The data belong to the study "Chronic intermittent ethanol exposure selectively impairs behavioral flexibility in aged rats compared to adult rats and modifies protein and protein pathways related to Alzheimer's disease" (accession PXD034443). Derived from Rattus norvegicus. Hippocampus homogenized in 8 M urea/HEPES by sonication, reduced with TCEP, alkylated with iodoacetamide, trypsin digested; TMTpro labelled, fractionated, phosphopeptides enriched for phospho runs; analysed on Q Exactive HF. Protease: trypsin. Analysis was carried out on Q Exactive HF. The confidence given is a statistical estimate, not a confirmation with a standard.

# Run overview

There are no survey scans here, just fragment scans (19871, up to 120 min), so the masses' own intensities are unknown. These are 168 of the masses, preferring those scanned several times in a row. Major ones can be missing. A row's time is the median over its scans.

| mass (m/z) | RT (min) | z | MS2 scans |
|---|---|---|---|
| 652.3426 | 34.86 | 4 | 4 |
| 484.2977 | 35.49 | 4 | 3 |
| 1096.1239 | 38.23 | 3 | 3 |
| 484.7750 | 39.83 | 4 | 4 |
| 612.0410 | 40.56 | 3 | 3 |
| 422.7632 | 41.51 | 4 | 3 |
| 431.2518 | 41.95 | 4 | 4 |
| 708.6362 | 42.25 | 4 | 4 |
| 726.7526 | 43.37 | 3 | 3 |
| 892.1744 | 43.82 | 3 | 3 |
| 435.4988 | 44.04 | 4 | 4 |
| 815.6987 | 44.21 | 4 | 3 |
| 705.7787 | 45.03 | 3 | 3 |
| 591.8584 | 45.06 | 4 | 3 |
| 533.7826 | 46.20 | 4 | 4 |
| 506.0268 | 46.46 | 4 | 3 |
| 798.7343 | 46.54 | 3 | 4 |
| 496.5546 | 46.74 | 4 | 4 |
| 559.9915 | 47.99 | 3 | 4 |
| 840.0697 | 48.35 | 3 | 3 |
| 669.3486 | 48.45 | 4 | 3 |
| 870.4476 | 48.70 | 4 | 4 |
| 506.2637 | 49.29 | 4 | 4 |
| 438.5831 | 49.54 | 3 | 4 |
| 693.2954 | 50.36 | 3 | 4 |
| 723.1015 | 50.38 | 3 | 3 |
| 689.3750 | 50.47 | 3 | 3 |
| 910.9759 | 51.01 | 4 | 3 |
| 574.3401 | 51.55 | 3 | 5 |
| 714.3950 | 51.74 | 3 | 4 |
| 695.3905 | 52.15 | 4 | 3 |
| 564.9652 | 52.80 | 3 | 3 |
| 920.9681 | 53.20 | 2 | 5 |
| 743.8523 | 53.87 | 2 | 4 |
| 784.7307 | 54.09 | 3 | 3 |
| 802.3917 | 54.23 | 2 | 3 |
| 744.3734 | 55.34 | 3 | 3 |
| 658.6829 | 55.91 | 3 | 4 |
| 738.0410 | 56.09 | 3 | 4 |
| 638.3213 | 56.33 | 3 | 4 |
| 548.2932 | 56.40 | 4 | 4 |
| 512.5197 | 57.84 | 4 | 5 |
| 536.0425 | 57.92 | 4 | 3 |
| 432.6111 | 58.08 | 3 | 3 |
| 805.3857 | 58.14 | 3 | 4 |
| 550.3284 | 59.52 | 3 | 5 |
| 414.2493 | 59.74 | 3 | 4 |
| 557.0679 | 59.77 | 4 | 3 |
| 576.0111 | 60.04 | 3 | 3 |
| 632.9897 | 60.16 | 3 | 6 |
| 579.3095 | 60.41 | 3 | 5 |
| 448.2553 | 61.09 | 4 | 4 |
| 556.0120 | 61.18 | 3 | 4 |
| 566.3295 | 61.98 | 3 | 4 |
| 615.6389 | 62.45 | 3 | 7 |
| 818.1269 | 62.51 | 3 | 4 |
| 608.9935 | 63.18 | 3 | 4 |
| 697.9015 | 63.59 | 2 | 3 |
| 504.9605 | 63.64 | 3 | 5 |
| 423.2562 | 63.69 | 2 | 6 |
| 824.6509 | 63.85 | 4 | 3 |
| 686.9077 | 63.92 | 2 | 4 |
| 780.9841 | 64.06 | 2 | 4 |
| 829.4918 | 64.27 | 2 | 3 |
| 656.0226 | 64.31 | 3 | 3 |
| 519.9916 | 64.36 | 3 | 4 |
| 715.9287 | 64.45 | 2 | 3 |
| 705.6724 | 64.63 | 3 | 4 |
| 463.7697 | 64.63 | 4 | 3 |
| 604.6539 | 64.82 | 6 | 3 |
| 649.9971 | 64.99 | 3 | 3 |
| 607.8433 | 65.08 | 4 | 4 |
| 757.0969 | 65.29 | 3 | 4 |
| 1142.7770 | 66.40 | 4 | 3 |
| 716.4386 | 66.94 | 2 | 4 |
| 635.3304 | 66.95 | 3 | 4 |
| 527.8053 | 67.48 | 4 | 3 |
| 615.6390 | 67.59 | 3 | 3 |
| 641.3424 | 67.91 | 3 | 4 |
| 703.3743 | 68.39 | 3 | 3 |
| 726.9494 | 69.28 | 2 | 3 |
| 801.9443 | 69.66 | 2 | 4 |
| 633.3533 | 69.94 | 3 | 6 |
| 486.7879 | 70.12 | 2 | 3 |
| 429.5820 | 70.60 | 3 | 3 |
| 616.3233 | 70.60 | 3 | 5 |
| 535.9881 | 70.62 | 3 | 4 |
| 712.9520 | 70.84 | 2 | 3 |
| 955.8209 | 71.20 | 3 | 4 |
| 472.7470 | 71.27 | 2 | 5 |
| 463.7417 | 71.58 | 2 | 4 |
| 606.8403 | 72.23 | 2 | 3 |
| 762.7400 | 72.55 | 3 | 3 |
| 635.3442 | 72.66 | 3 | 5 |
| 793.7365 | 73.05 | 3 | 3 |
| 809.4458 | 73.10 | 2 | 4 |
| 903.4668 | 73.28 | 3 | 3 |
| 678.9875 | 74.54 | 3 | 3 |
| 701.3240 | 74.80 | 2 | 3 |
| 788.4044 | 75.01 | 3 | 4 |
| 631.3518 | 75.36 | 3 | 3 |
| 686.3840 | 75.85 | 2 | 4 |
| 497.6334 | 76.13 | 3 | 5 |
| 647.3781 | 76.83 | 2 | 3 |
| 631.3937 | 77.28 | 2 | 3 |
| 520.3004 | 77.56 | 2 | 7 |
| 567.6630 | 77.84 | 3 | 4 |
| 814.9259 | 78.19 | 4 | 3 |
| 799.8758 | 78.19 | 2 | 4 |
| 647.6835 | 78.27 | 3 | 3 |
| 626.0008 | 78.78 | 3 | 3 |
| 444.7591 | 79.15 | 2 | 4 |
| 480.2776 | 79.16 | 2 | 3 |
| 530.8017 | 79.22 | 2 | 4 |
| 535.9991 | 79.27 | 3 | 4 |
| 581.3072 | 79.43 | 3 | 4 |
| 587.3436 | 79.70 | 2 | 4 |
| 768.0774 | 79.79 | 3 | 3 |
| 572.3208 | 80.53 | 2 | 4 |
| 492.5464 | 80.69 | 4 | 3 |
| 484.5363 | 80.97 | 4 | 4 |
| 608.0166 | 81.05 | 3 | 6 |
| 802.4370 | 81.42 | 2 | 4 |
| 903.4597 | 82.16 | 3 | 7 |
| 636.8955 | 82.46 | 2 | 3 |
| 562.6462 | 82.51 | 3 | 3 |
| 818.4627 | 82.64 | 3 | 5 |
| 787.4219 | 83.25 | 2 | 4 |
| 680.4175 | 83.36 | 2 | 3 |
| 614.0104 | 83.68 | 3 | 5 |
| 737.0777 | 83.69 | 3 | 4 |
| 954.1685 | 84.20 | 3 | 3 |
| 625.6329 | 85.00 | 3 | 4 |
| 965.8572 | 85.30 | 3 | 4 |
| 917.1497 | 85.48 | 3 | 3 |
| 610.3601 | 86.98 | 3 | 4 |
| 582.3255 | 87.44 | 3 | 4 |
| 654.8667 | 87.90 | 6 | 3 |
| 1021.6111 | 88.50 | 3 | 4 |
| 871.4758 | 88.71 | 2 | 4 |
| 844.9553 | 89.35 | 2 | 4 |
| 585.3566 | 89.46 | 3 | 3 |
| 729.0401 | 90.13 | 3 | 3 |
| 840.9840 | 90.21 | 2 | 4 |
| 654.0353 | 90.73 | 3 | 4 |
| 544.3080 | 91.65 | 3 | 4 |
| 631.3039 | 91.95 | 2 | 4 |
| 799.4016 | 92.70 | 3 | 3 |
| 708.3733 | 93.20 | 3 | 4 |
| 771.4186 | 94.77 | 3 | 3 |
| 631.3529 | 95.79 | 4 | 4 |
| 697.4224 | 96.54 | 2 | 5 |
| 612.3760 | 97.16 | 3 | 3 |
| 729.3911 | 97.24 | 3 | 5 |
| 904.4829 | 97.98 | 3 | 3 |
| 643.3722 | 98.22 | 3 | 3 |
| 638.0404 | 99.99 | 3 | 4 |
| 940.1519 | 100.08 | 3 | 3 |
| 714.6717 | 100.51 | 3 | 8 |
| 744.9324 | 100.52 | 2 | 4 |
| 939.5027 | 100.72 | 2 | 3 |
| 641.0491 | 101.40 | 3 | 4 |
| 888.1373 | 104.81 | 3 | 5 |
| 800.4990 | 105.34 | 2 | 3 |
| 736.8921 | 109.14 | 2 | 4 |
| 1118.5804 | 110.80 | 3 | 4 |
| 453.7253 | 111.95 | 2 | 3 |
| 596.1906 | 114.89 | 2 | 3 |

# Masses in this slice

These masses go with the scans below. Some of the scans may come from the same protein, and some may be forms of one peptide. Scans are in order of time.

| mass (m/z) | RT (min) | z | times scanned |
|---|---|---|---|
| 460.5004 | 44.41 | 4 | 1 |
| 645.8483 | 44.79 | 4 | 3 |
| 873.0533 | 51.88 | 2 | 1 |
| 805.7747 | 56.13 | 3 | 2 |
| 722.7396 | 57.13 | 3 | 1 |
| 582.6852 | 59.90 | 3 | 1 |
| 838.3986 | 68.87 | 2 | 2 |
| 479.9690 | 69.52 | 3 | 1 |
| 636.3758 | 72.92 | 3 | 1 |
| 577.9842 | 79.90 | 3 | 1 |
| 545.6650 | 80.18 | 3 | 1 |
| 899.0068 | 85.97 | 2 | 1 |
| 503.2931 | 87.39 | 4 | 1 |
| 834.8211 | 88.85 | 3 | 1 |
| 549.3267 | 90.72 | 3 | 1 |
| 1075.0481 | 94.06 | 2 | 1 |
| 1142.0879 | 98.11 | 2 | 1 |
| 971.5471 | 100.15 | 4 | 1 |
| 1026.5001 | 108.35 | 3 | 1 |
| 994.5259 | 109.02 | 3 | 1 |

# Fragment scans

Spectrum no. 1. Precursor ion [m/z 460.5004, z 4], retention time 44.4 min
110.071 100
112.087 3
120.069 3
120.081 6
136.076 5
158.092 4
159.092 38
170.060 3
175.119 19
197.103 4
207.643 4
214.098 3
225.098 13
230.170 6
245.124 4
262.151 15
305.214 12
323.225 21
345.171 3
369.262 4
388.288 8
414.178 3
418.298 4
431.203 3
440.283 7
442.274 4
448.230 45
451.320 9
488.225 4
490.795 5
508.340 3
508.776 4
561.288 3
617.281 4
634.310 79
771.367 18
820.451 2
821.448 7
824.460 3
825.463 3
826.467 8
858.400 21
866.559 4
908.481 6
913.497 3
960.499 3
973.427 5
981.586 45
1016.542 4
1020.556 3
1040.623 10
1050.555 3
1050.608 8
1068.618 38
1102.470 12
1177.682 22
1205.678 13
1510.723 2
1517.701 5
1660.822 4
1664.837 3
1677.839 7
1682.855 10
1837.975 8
Proposed sequence: [TMTpro]-K[TMTpro]EDSHWWSR (99%)
Protein: AFG3 like matrix AAA peptidase subunit 2 (Afg3l2, F1LN92)
Assigned peaks: {"175.119": "y(1) +R", "262.151": "y(2) +S", "448.230": "y(3) +W", "634.310": "y(4) +W", "771.367": "y(5) +H", "858.400": "y(6) +S", "973.427": "y(7) +D", "1102.470": "y(8) +E", "369.262": "b(1)++ +[TMTpro]-K[TMTpro]", "866.559": "b(2) +E", "981.586": "b(3) +D", "1068.618": "b(4) +S", "1205.678": "b(5) +H", "158.092": "y(1)-NH3", "245.124": "y(2)-NH3", "431.203": "y(3)-NH3", "617.281": "y(4)-NH3", "1050.608": "b(4)-H2O", "1040.623": "a(4)", "1177.682": "a(5)", "197.103": "internal-SH-CO", "225.098": "internal-SH", "110.071": "imm. H", "112.087": "imm. R-NH3", "159.092": "imm. W", "305.214": "whole tag"}

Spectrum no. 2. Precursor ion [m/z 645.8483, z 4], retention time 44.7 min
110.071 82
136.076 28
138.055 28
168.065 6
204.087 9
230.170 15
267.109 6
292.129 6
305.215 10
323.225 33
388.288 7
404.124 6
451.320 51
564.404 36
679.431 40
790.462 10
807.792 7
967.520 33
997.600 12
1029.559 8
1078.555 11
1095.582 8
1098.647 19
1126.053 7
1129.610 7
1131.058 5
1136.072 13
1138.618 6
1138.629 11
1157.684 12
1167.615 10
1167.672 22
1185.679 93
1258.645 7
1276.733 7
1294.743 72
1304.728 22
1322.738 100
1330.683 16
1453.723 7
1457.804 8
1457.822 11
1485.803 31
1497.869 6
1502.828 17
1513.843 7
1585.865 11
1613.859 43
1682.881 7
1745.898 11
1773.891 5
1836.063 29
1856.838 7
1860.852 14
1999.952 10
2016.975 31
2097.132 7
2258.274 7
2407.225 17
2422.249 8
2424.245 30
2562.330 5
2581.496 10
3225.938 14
Proposed sequence: [TMTpro]-K[TMTpro]METSHYQC[Carbamidomethyl]QDLK[TMTpro] (99%)
Protein: CAP-Gly domain-containing linker protein 1 (Clip1, Q9JK25)
Assigned peaks: {"451.320": "y(1) +K[TMTpro]", "564.404": "y(2) +L", "679.431": "y(3) +D", "967.520": "y(5) +C[Carbamidomethyl]Q", "1095.582": "y(6) +Q", "1258.645": "y(7) +Y", "997.600": "b(3) +[TMTpro]-K[TMTpro]ME", "1098.647": "b(4) +T", "1185.679": "b(5) +S", "1322.738": "b(6) +H", "1485.803": "b(7) +Y", "1613.859": "b(8) +Q", "1773.891": "b(9) +C[Carbamidomethyl]", "2016.975": "b(11) +QD", "790.462": "y(4)-NH3", "1078.555": "y(6)-NH3", "1167.672": "b(5)-H2O", "1304.728": "b(6)-H2O", "1999.952": "b(11)-NH3", "1157.684": "a(5)", "1294.743": "a(6)", "1457.804": "a(7)", "1585.865": "a(8)", "1745.898": "a(9)", "292.129": "internal-YQ", "404.124": "internal-C[Carbamidomethyl]QD", "110.071": "imm. H", "136.076": "imm. Y", "305.215": "whole tag"}

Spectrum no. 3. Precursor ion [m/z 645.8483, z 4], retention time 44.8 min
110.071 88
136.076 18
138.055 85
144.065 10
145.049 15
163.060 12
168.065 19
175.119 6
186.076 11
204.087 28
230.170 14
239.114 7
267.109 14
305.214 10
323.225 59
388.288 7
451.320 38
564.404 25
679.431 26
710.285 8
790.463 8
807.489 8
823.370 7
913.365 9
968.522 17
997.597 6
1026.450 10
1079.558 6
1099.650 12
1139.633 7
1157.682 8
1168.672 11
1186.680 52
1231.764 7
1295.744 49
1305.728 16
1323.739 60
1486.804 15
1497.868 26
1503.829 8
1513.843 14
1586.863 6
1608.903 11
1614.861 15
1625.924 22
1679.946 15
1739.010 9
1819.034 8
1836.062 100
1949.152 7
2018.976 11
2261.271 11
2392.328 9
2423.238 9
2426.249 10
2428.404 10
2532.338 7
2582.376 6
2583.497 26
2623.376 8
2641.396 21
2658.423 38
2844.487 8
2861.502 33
Same precursor as scan 2 and at about the same time. Shared peaks include that scan's b(3), y(1), y(2) and y(3).
Proposed sequence: [TMTpro]-K[TMTpro]METSHYQC[Carbamidomethyl]QDLK[TMTpro] (90%)
Protein: CAP-Gly domain-containing linker protein 1 (Clip1, Q9JK25)
Assigned peaks: {"451.320": "y(1) +K[TMTpro]", "564.404": "y(2) +L", "679.431": "y(3) +D", "807.489": "y(4) +Q", "997.597": "b(3) +[TMTpro]-K[TMTpro]ME", "790.463": "y(4)-NH3", "110.071": "imm. H", "136.076": "imm. Y", "305.214": "whole tag"}

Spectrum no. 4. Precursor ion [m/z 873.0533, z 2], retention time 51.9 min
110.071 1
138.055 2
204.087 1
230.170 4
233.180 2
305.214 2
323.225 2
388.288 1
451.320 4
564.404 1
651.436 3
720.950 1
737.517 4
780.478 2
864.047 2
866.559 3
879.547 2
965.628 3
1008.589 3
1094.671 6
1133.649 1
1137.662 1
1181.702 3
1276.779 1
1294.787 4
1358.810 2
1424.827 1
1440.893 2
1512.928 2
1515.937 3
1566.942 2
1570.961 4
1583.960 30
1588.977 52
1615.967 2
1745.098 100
Proposed sequence: [TMTpro]-K[TMTpro]EVESLK[TMTpro] (99%)
Protein: Sorting nexin-16 (Snx16, P57769)
Assigned peaks: {"451.320": "y(1) +K[TMTpro]", "564.404": "y(2) +L", "651.436": "y(3) +S", "780.478": "y(4) +E", "879.547": "y(5) +V", "1008.589": "y(6) +E", "737.517": "b(1) +[TMTpro]-K[TMTpro]", "866.559": "b(2) +E", "965.628": "b(3) +V", "1094.671": "b(4) +E", "1181.702": "b(5) +S", "1294.787": "b(6) +L", "1276.779": "b(6)-H2O", "864.047": "parent-H2O++", "1745.098": "parent", "305.214": "whole tag"}

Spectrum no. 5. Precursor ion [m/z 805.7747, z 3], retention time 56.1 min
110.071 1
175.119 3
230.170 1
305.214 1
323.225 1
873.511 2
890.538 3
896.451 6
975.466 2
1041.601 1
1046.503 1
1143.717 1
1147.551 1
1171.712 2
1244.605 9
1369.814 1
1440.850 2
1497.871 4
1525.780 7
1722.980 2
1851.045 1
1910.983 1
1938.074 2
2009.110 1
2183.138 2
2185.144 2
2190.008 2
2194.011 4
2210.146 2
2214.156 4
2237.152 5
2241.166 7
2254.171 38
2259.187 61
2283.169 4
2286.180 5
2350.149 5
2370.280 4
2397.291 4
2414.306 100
Proposed sequence: [TMTpro]-SITQRPALPTAGPQQSAMTR (99%)
Protein: Modulator of VRAC current 1 (Mlc1, D4ABB2)
Assigned peaks: {"175.119": "y(1) +R", "975.466": "y(9)", "1046.503": "y(10) +A", "1147.551": "y(11) +T", "1244.605": "y(12) +P", "1525.780": "y(15) +PAL", "1910.983": "y(18) +TQR", "890.538": "b(5)", "1171.712": "b(8) +PAL", "1369.814": "b(10) +PT", "1440.850": "b(11) +A", "1497.871": "b(12) +G", "1722.980": "b(14) +PQ", "1851.045": "b(15) +Q", "1938.074": "b(16) +S", "2009.110": "b(17) +A", "873.511": "b(5)-NH3", "1041.601": "b(7)-NH3", "1143.717": "a(8)", "305.214": "whole tag"}

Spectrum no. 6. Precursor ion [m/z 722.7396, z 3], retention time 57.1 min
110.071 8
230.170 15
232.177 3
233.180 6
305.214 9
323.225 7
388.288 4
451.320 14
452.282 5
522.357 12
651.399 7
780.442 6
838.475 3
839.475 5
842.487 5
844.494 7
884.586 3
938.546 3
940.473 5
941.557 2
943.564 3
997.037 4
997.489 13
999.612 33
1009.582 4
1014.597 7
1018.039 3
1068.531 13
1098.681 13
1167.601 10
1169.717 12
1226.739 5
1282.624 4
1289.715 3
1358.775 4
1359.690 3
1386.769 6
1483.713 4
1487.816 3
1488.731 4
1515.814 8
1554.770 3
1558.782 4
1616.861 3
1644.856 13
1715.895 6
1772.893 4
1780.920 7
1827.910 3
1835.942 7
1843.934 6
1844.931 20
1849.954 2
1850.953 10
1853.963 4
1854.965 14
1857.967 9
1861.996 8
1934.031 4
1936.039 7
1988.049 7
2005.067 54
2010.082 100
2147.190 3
Proposed sequence: [TMTpro]-FK[TMTpro]DVAGC[Carbamidomethyl]EEAK[TMTpro] (99%)
Protein: AFG3 like matrix AAA peptidase subunit 2 (Afg3l2, F1LN92)
Assigned peaks: {"451.320": "y(1) +K[TMTpro]", "522.357": "y(2) +A", "651.399": "y(3) +E", "780.442": "y(4) +E", "940.473": "y(5) +C[Carbamidomethyl]", "997.489": "y(6) +G", "1068.531": "y(7) +A", "1167.601": "y(8) +V", "1282.624": "y(9) +D", "452.282": "b(1) +[TMTpro]-F", "884.586": "b(2) +K[TMTpro]", "999.612": "b(3) +D", "1098.681": "b(4) +V", "1169.717": "b(5) +A", "1226.739": "b(6) +G", "1386.769": "b(7) +C[Carbamidomethyl]", "1515.814": "b(8) +E", "1644.856": "b(9) +E", "1715.895": "b(10) +A", "1358.775": "a(7)", "1487.816": "a(8)", "1616.861": "a(9)", "305.214": "whole tag"}

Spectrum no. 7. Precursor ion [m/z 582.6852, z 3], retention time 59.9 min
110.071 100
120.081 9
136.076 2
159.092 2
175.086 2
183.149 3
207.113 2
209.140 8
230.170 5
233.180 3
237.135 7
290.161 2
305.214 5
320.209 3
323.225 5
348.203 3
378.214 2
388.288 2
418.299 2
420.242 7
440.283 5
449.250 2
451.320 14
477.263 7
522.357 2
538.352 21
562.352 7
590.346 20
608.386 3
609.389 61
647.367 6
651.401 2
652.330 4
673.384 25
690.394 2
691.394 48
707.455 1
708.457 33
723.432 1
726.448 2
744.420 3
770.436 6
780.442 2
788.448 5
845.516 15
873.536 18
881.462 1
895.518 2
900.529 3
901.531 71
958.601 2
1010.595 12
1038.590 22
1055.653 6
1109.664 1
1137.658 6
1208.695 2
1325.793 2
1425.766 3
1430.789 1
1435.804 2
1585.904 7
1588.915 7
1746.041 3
Proposed sequence: [TMTpro]-ERTVTFLSGK[TMTpro] (70%) or [TMTpro]-ERTVTFLGSK[TMTpro] (15%)
Protein: Nuclear receptor subfamily 1 group D member 2 (Nr1d2, Q63504), if the peptide is right
Assigned peaks for the first candidate: {"451.320": "y(1) +K[TMTpro]", "708.457": "y(4) +LSG", "1038.590": "b(6)", "1010.595": "a(6)", "1746.041": "parent", "120.081": "imm. F", "305.214": "whole tag"}

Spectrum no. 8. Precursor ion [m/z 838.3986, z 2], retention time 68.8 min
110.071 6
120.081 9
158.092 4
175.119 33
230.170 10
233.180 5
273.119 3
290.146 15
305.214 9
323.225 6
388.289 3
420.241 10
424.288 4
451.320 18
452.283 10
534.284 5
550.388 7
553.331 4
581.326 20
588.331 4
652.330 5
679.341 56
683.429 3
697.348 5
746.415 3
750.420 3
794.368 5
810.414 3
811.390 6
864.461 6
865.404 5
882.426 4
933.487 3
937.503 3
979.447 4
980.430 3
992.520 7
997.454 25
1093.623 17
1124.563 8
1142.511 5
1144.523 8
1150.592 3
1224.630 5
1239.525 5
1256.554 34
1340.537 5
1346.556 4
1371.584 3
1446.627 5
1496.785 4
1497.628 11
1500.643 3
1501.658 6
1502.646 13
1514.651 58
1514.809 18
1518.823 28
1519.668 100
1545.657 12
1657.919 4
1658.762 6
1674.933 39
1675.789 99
Proposed sequence: [TMTpro]-DNYNADFLEDR (99%)
Protein: Sorting nexin-16 (Snx16, P57769)
Assigned peaks: {"175.119": "y(1) +R", "290.146": "y(2) +D", "679.341": "y(5) +FLE", "794.368": "y(6) +D", "865.404": "y(7) +A", "979.447": "y(8) +N", "1142.511": "y(9) +Y", "1256.554": "y(10) +N", "420.241": "b(1) +[TMTpro]-D", "534.284": "b(2) +N", "697.348": "b(3) +Y", "811.390": "b(4) +N", "882.426": "b(5) +A", "997.454": "b(6) +D", "1144.523": "b(7) +F", "158.092": "y(1)-NH3", "273.119": "y(2)-NH3", "1239.525": "y(10)-NH3", "980.430": "b(6)-NH3", "1675.789": "parent", "120.081": "imm. F", "305.214": "whole tag"}

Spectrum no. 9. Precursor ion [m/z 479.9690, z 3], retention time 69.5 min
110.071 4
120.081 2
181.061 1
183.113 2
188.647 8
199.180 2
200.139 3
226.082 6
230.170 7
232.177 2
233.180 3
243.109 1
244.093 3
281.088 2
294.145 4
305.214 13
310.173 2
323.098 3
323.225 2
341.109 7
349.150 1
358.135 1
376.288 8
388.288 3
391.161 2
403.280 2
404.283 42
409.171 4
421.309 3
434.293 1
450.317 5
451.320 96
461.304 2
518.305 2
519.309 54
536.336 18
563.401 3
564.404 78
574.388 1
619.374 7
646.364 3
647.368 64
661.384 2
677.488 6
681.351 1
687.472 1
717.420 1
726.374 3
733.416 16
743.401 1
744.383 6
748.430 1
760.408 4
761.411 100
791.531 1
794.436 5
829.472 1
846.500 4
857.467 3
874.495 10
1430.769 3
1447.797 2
Proposed sequence: [TMTpro]-VDQNLLK[TMTpro] (99%)
Protein: Thimet oligopeptidase (Thop1, P24155)
Assigned peaks: {"451.320": "y(1) +K[TMTpro]", "564.404": "y(2) +L", "677.488": "y(3) +L", "791.531": "y(4) +N", "404.283": "b(1) +[TMTpro]-V", "519.309": "b(2) +D", "647.368": "b(3) +Q", "761.411": "b(4) +N", "874.495": "b(5) +L", "434.293": "y(1)-NH3", "743.401": "b(4)-H2O", "744.383": "b(4)-NH3", "857.467": "b(5)-NH3", "376.288": "a(1)", "619.374": "a(3)", "733.416": "a(4)", "846.500": "a(5)", "243.109": "internal-QN", "244.093": "internal-DQ", "358.135": "internal-DQN", "305.214": "whole tag"}

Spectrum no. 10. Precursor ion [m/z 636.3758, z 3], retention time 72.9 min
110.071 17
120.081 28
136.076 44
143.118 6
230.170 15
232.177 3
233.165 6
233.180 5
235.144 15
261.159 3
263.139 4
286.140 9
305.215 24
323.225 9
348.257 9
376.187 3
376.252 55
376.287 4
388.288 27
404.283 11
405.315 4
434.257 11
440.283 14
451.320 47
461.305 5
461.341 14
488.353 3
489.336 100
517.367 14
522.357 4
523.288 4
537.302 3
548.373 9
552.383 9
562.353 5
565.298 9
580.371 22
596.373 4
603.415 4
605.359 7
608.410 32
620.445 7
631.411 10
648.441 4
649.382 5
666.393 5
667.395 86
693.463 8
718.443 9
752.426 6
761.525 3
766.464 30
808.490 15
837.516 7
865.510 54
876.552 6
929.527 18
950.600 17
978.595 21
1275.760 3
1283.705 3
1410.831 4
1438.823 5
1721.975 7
Proposed sequence: K[TMTpro]FLDGIYVSEK[TMTpro] (95%)
Protein: Large ribosomal subunit protein uL6 (Rpl9, P17077)
Assigned peaks: {"451.320": "y(1) +K[TMTpro]", "667.395": "y(3) +SE", "766.464": "y(4) +V", "929.527": "y(5) +Y", "693.463": "b(3) +K[TMTpro]FL", "808.490": "b(4) +D", "865.510": "b(5) +G", "978.595": "b(6) +I", "562.353": "y(2)-H2O", "649.382": "y(3)-H2O", "405.315": "a(1)", "552.383": "a(2)", "837.516": "a(5)", "950.600": "a(6)", "233.165": "internal-FL-CO", "235.144": "internal-YV-CO", "261.159": "internal-FL", "263.139": "internal-YV", "286.140": "internal-LDG", "376.187": "internal-FLD", "120.081": "imm. F", "136.076": "imm. Y", "305.215": "whole tag"}

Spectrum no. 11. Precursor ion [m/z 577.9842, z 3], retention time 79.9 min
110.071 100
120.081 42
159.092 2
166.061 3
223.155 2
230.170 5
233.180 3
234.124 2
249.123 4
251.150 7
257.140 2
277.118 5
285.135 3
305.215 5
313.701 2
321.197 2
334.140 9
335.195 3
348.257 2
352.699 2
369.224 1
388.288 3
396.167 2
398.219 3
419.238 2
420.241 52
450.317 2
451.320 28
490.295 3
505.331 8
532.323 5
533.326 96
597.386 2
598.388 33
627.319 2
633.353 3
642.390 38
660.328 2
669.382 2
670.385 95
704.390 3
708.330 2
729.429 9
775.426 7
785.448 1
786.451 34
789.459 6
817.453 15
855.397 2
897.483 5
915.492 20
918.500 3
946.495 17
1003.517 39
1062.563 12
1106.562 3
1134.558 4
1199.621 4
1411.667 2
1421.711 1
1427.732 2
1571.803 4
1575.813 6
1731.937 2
Proposed sequence: [TMTpro]-DLHFEGMFK[TMTpro] (99%)
Protein: ER membrane protein complex subunit 3 (Emc3, Q5U2V8)
Assigned peaks: {"451.320": "y(1) +K[TMTpro]", "598.388": "y(2) +F", "729.429": "y(3) +M", "786.451": "y(4) +G", "915.492": "y(5) +E", "1062.563": "y(6) +F", "1199.621": "y(7) +H", "420.241": "b(1) +[TMTpro]-D", "533.326": "b(2) +L", "670.385": "b(3) +H", "817.453": "b(4) +F", "946.495": "b(5) +E", "1003.517": "b(6) +G", "1134.558": "b(7) +M", "897.483": "y(5)-H2O", "505.331": "a(2)", "642.390": "a(3)", "789.459": "a(4)", "918.500": "a(5)", "1106.562": "a(7)", "1731.937": "parent", "223.155": "internal-LH-CO", "249.123": "internal-FE-CO", "251.150": "internal-LH", "257.140": "internal-HF-CO", "277.118": "internal-FE", "285.135": "internal-HF", "334.140": "internal-FEG", "398.219": "internal-LHF", "110.071": "imm. H", "120.081": "imm. F", "305.215": "whole tag"}

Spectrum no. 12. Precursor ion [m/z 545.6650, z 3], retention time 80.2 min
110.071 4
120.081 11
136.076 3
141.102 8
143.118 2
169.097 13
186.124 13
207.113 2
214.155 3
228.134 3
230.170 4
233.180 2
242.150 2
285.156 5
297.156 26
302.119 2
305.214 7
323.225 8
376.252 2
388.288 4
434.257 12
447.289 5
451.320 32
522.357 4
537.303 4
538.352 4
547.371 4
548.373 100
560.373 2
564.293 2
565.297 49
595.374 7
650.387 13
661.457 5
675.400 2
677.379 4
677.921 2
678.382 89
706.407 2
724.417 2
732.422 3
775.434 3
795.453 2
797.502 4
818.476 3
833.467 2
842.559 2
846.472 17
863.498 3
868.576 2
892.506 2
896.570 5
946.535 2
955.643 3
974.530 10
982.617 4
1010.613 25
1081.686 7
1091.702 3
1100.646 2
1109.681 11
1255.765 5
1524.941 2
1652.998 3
Proposed sequence: [TMTpro]-EMIPAQLPK[TMTpro] (99%)
Protein: 2-hydroxyacyl-CoA lyase 2 (Ilvbl, A6K931)
Assigned peaks: {"451.320": "y(1) +K[TMTpro]", "548.373": "y(2) +P", "661.457": "y(3) +L", "434.257": "b(1) +[TMTpro]-E", "565.297": "b(2) +M", "678.382": "b(3) +I", "775.434": "b(4) +P", "846.472": "b(5) +A", "974.530": "b(6) +Q", "537.303": "a(2)", "650.387": "a(3)", "818.476": "a(5)", "946.535": "a(6)", "141.102": "internal-PA-CO", "169.097": "internal-PA", "214.155": "internal-QL-CO", "242.150": "internal-QL", "297.156": "internal-PAQ", "305.214": "whole tag"}

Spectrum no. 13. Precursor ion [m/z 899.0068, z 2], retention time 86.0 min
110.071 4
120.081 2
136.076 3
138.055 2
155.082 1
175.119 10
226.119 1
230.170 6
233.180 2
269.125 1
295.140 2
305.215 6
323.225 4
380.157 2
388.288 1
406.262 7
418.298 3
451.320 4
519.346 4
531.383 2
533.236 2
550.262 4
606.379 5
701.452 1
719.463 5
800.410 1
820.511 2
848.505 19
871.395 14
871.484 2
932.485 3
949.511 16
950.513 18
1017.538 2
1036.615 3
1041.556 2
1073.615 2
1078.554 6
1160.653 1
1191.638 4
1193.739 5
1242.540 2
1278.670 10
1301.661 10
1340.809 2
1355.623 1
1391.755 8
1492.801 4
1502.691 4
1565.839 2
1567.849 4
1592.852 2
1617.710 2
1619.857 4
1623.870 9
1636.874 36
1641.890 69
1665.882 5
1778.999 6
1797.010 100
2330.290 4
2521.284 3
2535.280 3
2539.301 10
Proposed sequence: [TMTpro]-TLSLEPGASLYVSR (99%)
Protein: Sorting nexin-16 (Snx16, P57769)
Assigned peaks: {"175.119": "y(1) +R", "949.511": "y(9)", "1078.554": "y(10) +E", "1191.638": "y(11) +L", "1278.670": "y(12) +S", "1391.755": "y(13) +L", "406.262": "b(1) +[TMTpro]-T", "519.346": "b(2) +L", "606.379": "b(3) +S", "719.463": "b(4) +L", "848.505": "b(5) +E", "1073.615": "b(8) +PGA", "1160.653": "b(9) +S", "932.485": "y(9)-NH3", "701.452": "b(4)-H2O", "820.511": "a(5)", "1797.010": "parent", "226.119": "internal-PGA", "136.076": "imm. Y", "305.215": "whole tag", "950.513": "y(9) 13C"}

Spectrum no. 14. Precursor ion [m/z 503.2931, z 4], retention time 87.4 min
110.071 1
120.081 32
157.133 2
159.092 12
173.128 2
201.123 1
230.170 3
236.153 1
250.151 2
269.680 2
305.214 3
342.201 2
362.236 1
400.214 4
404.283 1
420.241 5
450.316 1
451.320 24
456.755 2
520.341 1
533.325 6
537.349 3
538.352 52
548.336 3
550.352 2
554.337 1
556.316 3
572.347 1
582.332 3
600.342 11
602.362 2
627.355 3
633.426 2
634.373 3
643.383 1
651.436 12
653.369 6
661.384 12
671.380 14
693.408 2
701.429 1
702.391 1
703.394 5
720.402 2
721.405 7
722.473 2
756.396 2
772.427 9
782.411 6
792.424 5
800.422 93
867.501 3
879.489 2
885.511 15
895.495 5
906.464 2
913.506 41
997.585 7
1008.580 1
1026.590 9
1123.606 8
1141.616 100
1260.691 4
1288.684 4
Proposed sequence: [TMTpro]-GHTAEILDFALSK[TMTpro] (99%)
Protein: Angio-associated, migratory cell protein (Aamp, G3V7V2)
Assigned peaks: {"451.320": "y(1) +K[TMTpro]", "538.352": "y(2) +S", "269.680": "y(2)++", "651.436": "y(3) +L", "722.473": "y(4) +A", "362.236": "b(1) +[TMTpro]-G", "250.151": "b(2)++ +H", "600.342": "b(3) +T", "671.380": "b(4) +A", "800.422": "b(5) +E", "913.506": "b(6) +I", "1026.590": "b(7) +L", "1141.616": "b(8) +D", "1288.684": "b(9) +F", "520.341": "y(2)-H2O", "633.426": "y(3)-H2O", "661.384": "y(9)-H2O++", "582.332": "b(3)-H2O", "653.369": "b(4)-H2O", "782.411": "b(5)-H2O", "895.495": "b(6)-H2O", "1008.580": "b(7)-H2O", "1123.606": "b(8)-H2O", "572.347": "a(3)", "643.383": "a(4)", "772.427": "a(5)", "885.511": "a(6)", "1260.691": "a(9)", "173.128": "internal-LS-CO", "201.123": "internal-LS", "342.201": "internal-ILD", "110.071": "imm. H", "120.081": "imm. F", "305.214": "whole tag"}

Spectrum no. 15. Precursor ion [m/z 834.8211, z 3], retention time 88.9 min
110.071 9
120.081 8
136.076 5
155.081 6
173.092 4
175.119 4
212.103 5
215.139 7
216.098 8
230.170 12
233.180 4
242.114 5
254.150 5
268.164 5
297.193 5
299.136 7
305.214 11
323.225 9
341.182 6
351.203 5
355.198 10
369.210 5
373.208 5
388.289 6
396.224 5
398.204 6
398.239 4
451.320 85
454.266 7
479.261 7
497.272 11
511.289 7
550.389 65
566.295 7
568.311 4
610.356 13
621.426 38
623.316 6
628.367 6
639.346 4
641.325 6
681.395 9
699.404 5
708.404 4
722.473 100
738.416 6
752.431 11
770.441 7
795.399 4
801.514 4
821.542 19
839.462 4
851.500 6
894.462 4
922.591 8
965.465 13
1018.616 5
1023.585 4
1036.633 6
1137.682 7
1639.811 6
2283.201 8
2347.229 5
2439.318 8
Proposed sequence: LTGTVGVAAVTAGPGLTNTVTAVK[TMTpro] (99%)
Protein: 2-hydroxyacyl-CoA lyase 2 (Ilvbl, A6K931)
Assigned peaks: {"451.320": "y(1) +K[TMTpro]", "550.389": "y(2) +V", "621.426": "y(3) +A", "722.473": "y(4) +T", "821.542": "y(5) +V", "922.591": "y(6) +T", "1036.633": "y(7) +N", "1137.682": "y(8) +T", "215.139": "b(2) +LT", "373.208": "b(4) +GT", "628.367": "b(7) +VGV", "699.404": "b(8) +A", "770.441": "b(9) +A", "1018.616": "y(7)-H2O", "254.150": "b(3)-H2O", "355.198": "b(4)-H2O", "454.266": "b(5)-H2O", "511.289": "b(6)-H2O", "610.356": "b(7)-H2O", "681.395": "b(8)-H2O", "752.431": "b(9)-H2O", "851.500": "b(10)-H2O", "1023.585": "b(12)-H2O", "155.081": "internal-GP", "173.092": "internal-TA", "212.103": "internal-GPG", "216.098": "internal-TN", "268.164": "internal-PGL", "305.214": "whole tag"}

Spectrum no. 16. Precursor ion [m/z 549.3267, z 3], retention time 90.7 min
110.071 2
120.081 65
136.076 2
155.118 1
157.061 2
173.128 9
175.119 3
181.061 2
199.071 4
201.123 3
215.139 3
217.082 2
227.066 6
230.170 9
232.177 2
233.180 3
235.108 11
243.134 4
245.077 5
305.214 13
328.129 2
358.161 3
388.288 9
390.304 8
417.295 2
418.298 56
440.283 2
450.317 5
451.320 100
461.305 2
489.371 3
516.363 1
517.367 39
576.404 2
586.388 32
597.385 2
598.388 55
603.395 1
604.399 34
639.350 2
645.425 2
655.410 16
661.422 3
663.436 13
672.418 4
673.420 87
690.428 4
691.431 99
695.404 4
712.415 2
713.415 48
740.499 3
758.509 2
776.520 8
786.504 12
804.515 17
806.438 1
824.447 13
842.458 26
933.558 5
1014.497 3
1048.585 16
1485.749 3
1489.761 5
Proposed sequence: [TMTpro]-LVSSIEDFK[TMTpro] (99%)
Protein: Nck-associated protein 1 (Nckap1, P55161)
Assigned peaks: {"451.320": "y(1) +K[TMTpro]", "598.388": "y(2) +F", "713.415": "y(3) +D", "842.458": "y(4) +E", "418.298": "b(1) +[TMTpro]-L", "517.367": "b(2) +V", "604.399": "b(3) +S", "691.431": "b(4) +S", "804.515": "b(5) +I", "933.558": "b(6) +E", "1048.585": "b(7) +D", "695.404": "y(3)-H2O", "824.447": "y(4)-H2O", "586.388": "b(3)-H2O", "673.420": "b(4)-H2O", "786.504": "b(5)-H2O", "390.304": "a(1)", "489.371": "a(2)", "576.404": "a(3)", "663.436": "a(4)", "776.520": "a(5)", "173.128": "internal-SI-CO", "201.123": "internal-SI", "215.139": "internal-IE-CO", "217.082": "internal-ED-CO", "227.066": "internal-ED-H2O", "243.134": "internal-IE", "245.077": "internal-ED", "358.161": "internal-IED", "120.081": "imm. F", "305.214": "whole tag"}

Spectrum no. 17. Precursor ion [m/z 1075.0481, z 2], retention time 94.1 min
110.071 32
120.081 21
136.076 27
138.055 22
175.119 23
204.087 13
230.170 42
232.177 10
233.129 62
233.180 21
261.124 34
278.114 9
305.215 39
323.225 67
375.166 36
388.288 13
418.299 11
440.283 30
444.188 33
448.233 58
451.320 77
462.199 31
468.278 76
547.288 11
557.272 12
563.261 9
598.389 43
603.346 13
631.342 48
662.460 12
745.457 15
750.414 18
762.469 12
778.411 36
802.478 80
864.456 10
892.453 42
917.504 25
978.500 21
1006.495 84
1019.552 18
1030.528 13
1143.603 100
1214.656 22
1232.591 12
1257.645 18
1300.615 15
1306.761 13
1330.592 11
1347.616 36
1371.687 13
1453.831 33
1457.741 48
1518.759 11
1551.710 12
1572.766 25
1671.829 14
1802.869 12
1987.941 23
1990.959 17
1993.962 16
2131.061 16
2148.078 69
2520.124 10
Proposed sequence: [TMTpro]-YYFNNPEDGFFK[TMTpro] (99%)
Protein: ER membrane protein complex subunit 3 (Emc3, Q5U2V8)
Assigned peaks: {"451.320": "y(1) +K[TMTpro]", "598.389": "y(2) +F", "745.457": "y(3) +F", "802.478": "y(4) +G", "917.504": "y(5) +D", "1143.603": "y(7) +PE", "1257.645": "y(8) +N", "1371.687": "y(9) +N", "1518.759": "y(10) +F", "468.278": "b(1) +[TMTpro]-Y", "631.342": "b(2) +Y", "778.411": "b(3) +F", "892.453": "b(4) +N", "1006.495": "b(5) +N", "1232.591": "b(7) +PE", "1347.616": "b(8) +D", "1551.710": "b(10) +GF", "1330.592": "b(8)-NH3", "440.283": "a(1)", "603.346": "a(2)", "750.414": "a(3)", "864.456": "a(4)", "978.500": "a(5)", "120.081": "imm. F", "136.076": "imm. Y", "305.215": "whole tag"}

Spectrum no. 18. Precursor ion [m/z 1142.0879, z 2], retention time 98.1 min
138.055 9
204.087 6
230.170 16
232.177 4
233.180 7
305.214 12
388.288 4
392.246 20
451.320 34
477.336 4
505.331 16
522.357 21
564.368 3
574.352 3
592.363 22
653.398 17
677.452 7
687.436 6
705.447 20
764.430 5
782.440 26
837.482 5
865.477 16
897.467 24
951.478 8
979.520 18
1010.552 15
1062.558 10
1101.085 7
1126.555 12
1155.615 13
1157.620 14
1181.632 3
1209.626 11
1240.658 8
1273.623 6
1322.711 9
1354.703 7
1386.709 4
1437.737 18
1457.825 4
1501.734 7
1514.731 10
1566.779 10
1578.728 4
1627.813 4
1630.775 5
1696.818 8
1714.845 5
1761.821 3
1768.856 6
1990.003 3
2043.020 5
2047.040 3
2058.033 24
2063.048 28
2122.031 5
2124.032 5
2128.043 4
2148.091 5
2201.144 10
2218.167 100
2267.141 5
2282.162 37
Proposed sequence: [TMTpro]-SLSLC[Carbamidomethyl]NM[Oxidation]FLDEMAK[TMTpro] (99%)
Protein: Nck-associated protein 1 (Nckap1, P55161)
Assigned peaks: {"451.320": "y(1) +K[TMTpro]", "522.357": "y(2) +A", "653.398": "y(3) +M", "782.440": "y(4) +E", "897.467": "y(5) +D", "1010.552": "y(6) +L", "1157.620": "y(7) +F", "1578.728": "y(10) +C[Carbamidomethyl]NM[Oxidation]", "392.246": "b(1) +[TMTpro]-S", "505.331": "b(2) +L", "592.363": "b(3) +S", "705.447": "b(4) +L", "865.477": "b(5) +C[Carbamidomethyl]", "979.520": "b(6) +N", "1126.555": "b(7) +M[Oxidation]", "1273.623": "b(8) +F", "1386.709": "b(9) +L", "1501.734": "b(10) +D", "1630.775": "b(11) +E", "1761.821": "b(12) +M", "764.430": "y(4)-H2O", "1240.658": "y(8)-CH4SO", "1354.703": "y(9)-CH4SO", "1514.731": "y(10)-CH4SO", "1627.813": "y(11)-CH4SO", "1714.845": "y(12)-CH4SO", "574.352": "b(3)-H2O", "687.436": "b(4)-H2O", "1062.558": "b(7)-CH4SO", "1209.626": "b(8)-CH4SO", "1322.711": "b(9)-CH4SO", "1437.737": "b(10)-CH4SO", "1566.779": "b(11)-CH4SO", "1768.856": "b(13)-CH4SO", "477.336": "a(2)", "564.368": "a(3)", "677.452": "a(4)", "837.482": "a(5)", "305.214": "whole tag"}

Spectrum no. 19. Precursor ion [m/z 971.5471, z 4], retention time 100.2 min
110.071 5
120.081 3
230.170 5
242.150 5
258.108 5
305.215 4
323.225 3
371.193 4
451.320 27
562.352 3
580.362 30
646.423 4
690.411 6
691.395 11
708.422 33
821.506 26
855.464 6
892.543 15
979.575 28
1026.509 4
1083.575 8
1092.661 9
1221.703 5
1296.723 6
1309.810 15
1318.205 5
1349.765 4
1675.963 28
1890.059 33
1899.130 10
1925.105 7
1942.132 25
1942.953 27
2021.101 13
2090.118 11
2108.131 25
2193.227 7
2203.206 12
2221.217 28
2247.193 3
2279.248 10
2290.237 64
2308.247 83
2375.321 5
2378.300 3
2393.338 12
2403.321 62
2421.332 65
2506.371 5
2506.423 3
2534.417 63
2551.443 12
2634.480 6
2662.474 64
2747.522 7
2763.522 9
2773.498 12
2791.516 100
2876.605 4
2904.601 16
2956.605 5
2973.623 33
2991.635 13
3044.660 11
Proposed sequence: [TMTpro]-RLESSK[TMTpro]PPGDVDMSLSLLQEISALQEK[TMTpro] (99%)
Protein: CAP-Gly domain-containing linker protein 1 (Clip1, Q9JK25)
Assigned peaks: {"451.320": "y(1) +K[TMTpro]", "580.362": "y(2) +E", "708.422": "y(3) +Q", "821.506": "y(4) +L", "892.543": "y(5) +A", "979.575": "y(6) +S", "1092.661": "y(7) +I", "1221.703": "y(8) +E", "1349.765": "y(9) +Q", "1309.810": "b(6)", "1675.963": "b(10)", "1890.059": "b(12) +VD", "2021.101": "b(13) +M", "2108.131": "b(14) +S", "2221.217": "b(15) +L", "2308.247": "b(16) +S", "2421.332": "b(17) +L", "2534.417": "b(18) +L", "2662.474": "b(19) +Q", "2791.516": "b(20) +E", "2904.601": "b(21) +I", "2991.635": "b(22) +S", "562.352": "y(2)-H2O", "690.411": "y(3)-H2O", "691.395": "y(3)-NH3", "2090.118": "b(14)-H2O", "2203.206": "b(15)-H2O", "2290.237": "b(16)-H2O", "2403.321": "b(17)-H2O", "2773.498": "b(20)-H2O", "2973.623": "b(22)-H2O", "3044.660": "b(23)-H2O", "2193.227": "a(15)", "2393.338": "a(17)", "2506.423": "a(18)", "2634.480": "a(19)", "2763.522": "a(20)", "2876.605": "a(21)", "242.150": "internal-LQ", "258.108": "internal-QE", "371.193": "internal-LQE", "305.215": "whole tag"}

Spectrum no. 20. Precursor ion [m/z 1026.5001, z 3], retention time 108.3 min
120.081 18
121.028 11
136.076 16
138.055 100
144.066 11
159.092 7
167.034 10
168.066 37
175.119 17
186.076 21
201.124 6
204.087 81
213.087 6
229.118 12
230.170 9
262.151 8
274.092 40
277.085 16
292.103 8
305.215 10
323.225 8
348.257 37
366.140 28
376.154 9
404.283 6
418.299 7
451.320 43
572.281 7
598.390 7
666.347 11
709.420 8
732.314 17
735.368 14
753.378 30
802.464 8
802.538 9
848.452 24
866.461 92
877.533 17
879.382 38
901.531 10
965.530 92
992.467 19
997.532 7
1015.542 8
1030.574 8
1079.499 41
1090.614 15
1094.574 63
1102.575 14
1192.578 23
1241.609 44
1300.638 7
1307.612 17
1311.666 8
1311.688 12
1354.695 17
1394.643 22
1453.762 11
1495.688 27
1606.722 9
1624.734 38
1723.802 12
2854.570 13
Proposed sequence: [TMTpro]-M[Oxidation]VDSLVEM[Oxidation]LVETSDLSIFC[Carbamidomethyl]FYSR (98%)
Protein: Nck-associated protein 1 (Nckap1, P55161)
Assigned peaks: {"175.119": "y(1) +R", "262.151": "y(2) +S", "572.281": "y(4) +FY", "732.314": "y(5) +C[Carbamidomethyl]", "879.382": "y(6) +F", "992.467": "y(7) +I", "1079.499": "y(8) +S", "1192.578": "y(9) +L", "1307.612": "y(10) +D", "1394.643": "y(11) +S", "1495.688": "y(12) +T", "1624.734": "y(13) +E", "1723.802": "y(14) +V", "666.347": "b(3) +[TMTpro]-M[Oxidation]VD", "753.378": "b(4) +S", "866.461": "b(5) +L", "965.530": "b(6) +V", "1094.574": "b(7) +E", "1241.609": "b(8) +M[Oxidation]", "1354.695": "b(9) +L", "1453.762": "b(10) +V", "1606.722": "y(13)-H2O", "735.368": "b(4)-H2O", "802.464": "b(5)-CH4SO", "848.452": "b(5)-H2O", "901.531": "b(6)-CH4SO", "1030.574": "b(7)-CH4SO", "201.124": "internal-SL", "229.118": "internal-VE", "277.085": "internal-EM[Oxidation]", "376.154": "internal-VEM[Oxidation]", "120.081": "imm. F", "136.076": "imm. Y", "305.215": "whole tag"}

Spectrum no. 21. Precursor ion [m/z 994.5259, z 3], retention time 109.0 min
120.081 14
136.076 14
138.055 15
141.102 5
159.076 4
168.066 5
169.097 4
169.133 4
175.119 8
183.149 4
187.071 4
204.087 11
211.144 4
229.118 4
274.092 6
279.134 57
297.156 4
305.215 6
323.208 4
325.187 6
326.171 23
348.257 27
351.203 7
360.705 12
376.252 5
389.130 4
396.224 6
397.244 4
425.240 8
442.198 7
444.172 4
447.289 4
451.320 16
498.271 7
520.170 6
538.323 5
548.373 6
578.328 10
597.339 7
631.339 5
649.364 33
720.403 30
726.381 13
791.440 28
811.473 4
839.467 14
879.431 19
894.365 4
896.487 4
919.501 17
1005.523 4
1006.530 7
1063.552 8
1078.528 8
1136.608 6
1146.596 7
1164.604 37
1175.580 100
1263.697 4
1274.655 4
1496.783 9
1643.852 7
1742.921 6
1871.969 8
Proposed sequence: [TMTpro]-AAMAAAQSGTPGPVFVELPLDVLYPY (90%)
Protein: 2-hydroxyacyl-CoA lyase 2 (Ilvbl, A6K931)
Assigned peaks: {"279.134": "y(2) +PY", "442.198": "y(3) +Y", "376.252": "b(1) +[TMTpro]-A", "447.289": "b(2) +A", "578.328": "b(3) +M", "649.364": "b(4) +A", "720.403": "b(5) +A", "791.440": "b(6) +A", "919.501": "b(7) +Q", "1006.530": "b(8) +S", "1063.552": "b(9) +G", "1164.604": "b(10) +T", "1146.596": "b(10)-H2O", "1496.783": "b(14)-H2O", "1643.852": "b(15)-H2O", "1742.921": "b(16)-H2O", "1871.969": "b(17)-H2O", "348.257": "a(1)", "1136.608": "a(10)", "159.076": "internal-GT", "183.149": "internal-LP-CO", "211.144": "internal-LP", "229.118": "internal-VE", "326.171": "internal-PLD", "351.203": "internal-PGPV", "425.240": "internal-PLDV", "498.271": "internal-PGPVF", "538.323": "internal-PLDVL", "597.339": "internal-PGPVFV", "120.081": "imm. F", "136.076": "imm. Y", "305.215": "whole tag"}

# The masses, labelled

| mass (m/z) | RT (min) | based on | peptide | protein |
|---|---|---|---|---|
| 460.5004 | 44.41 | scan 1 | [TMTpro]-K[TMTpro]EDSHWWSR | Afg3l2 |
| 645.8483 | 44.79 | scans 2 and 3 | [TMTpro]-K[TMTpro]METSHYQC[Carbamidomethyl]QDLK[TMTpro] | Clip1 |
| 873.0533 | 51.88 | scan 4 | [TMTpro]-K[TMTpro]EVESLK[TMTpro] | Snx16 |
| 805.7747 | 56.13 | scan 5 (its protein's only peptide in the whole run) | [TMTpro]-SITQRPALPTAGPQQSAMTR | Mlc1 (rests on one peptide) |
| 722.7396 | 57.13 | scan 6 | [TMTpro]-FK[TMTpro]DVAGC[Carbamidomethyl]EEAK[TMTpro] | Afg3l2 |
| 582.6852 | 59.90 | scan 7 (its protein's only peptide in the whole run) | [TMTpro]-ERTVTFLSGK[TMTpro] (uncertain) | Nr1d2, if the peptide is right (rests on one peptide) |
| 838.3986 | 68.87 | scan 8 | [TMTpro]-DNYNADFLEDR | Snx16 |
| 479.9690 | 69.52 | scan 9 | [TMTpro]-VDQNLLK[TMTpro] | Thop1 |
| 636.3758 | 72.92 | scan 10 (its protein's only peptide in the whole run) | K[TMTpro]FLDGIYVSEK[TMTpro] | Rpl9 (rests on one peptide) |
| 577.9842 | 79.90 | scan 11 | [TMTpro]-DLHFEGMFK[TMTpro] | Emc3 |
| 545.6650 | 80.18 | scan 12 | [TMTpro]-EMIPAQLPK[TMTpro] | Ilvbl |
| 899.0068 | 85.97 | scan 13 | [TMTpro]-TLSLEPGASLYVSR | Snx16 |
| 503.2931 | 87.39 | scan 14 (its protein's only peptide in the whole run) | [TMTpro]-GHTAEILDFALSK[TMTpro] | Aamp (rests on one peptide) |
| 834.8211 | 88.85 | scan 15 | LTGTVGVAAVTAGPGLTNTVTAVK[TMTpro] | Ilvbl |
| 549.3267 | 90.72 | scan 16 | [TMTpro]-LVSSIEDFK[TMTpro] | Nckap1 |
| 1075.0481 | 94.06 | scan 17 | [TMTpro]-YYFNNPEDGFFK[TMTpro] | Emc3 |
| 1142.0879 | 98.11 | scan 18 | [TMTpro]-SLSLC[Carbamidomethyl]NM[Oxidation]FLDEMAK[TMTpro] | Nckap1 |
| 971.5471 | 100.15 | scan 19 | [TMTpro]-RLESSK[TMTpro]PPGDVDMSLSLLQEISALQEK[TMTpro] | Clip1 |
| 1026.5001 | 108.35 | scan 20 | [TMTpro]-M[Oxidation]VDSLVEM[Oxidation]LVETSDLSIFC[Carbamidomethyl]FYSR | Nckap1 |
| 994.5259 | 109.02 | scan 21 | [TMTpro]-AAMAAAQSGTPGPVFVELPLDVLYPY | Ilvbl |

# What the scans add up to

- Scans 1 and 6: 2 peptides of AFG3 like matrix AAA peptidase subunit 2 (Afg3l2, F1LN92). These scans cover residues 121-129 and 306-316 of its 802 residues.
- Scans 2, 3 and 19: 2 peptides of CAP-Gly domain-containing linker protein 1 (Clip1, Q9JK25). These scans cover residues 520-546 and 887-899 of its 1320 residues.
- Scans 4, 8 and 13: 3 peptides of Sorting nexin-16 (Snx16, P57769). These scans cover residues 174-184, 249-255 and 274-287 of its 344 residues.
- Scans 11 and 17: 2 peptides of ER membrane protein complex subunit 3 (Emc3, Q5U2V8). These scans cover residues 78-89 and 245-253 of its 261 residues.
- Scans 12, 15 and 21: 3 peptides of 2-hydroxyacyl-CoA lyase 2 (Ilvbl, A6K931). These scans cover residues 151-174, 231-256 and 262-270 of its 672 residues.
- Scans 16, 18 and 20: 3 peptides of Nck-associated protein 1 (Nckap1, P55161). These scans cover residues 525-547, 595-608 and 935-943 of its 1128 residues.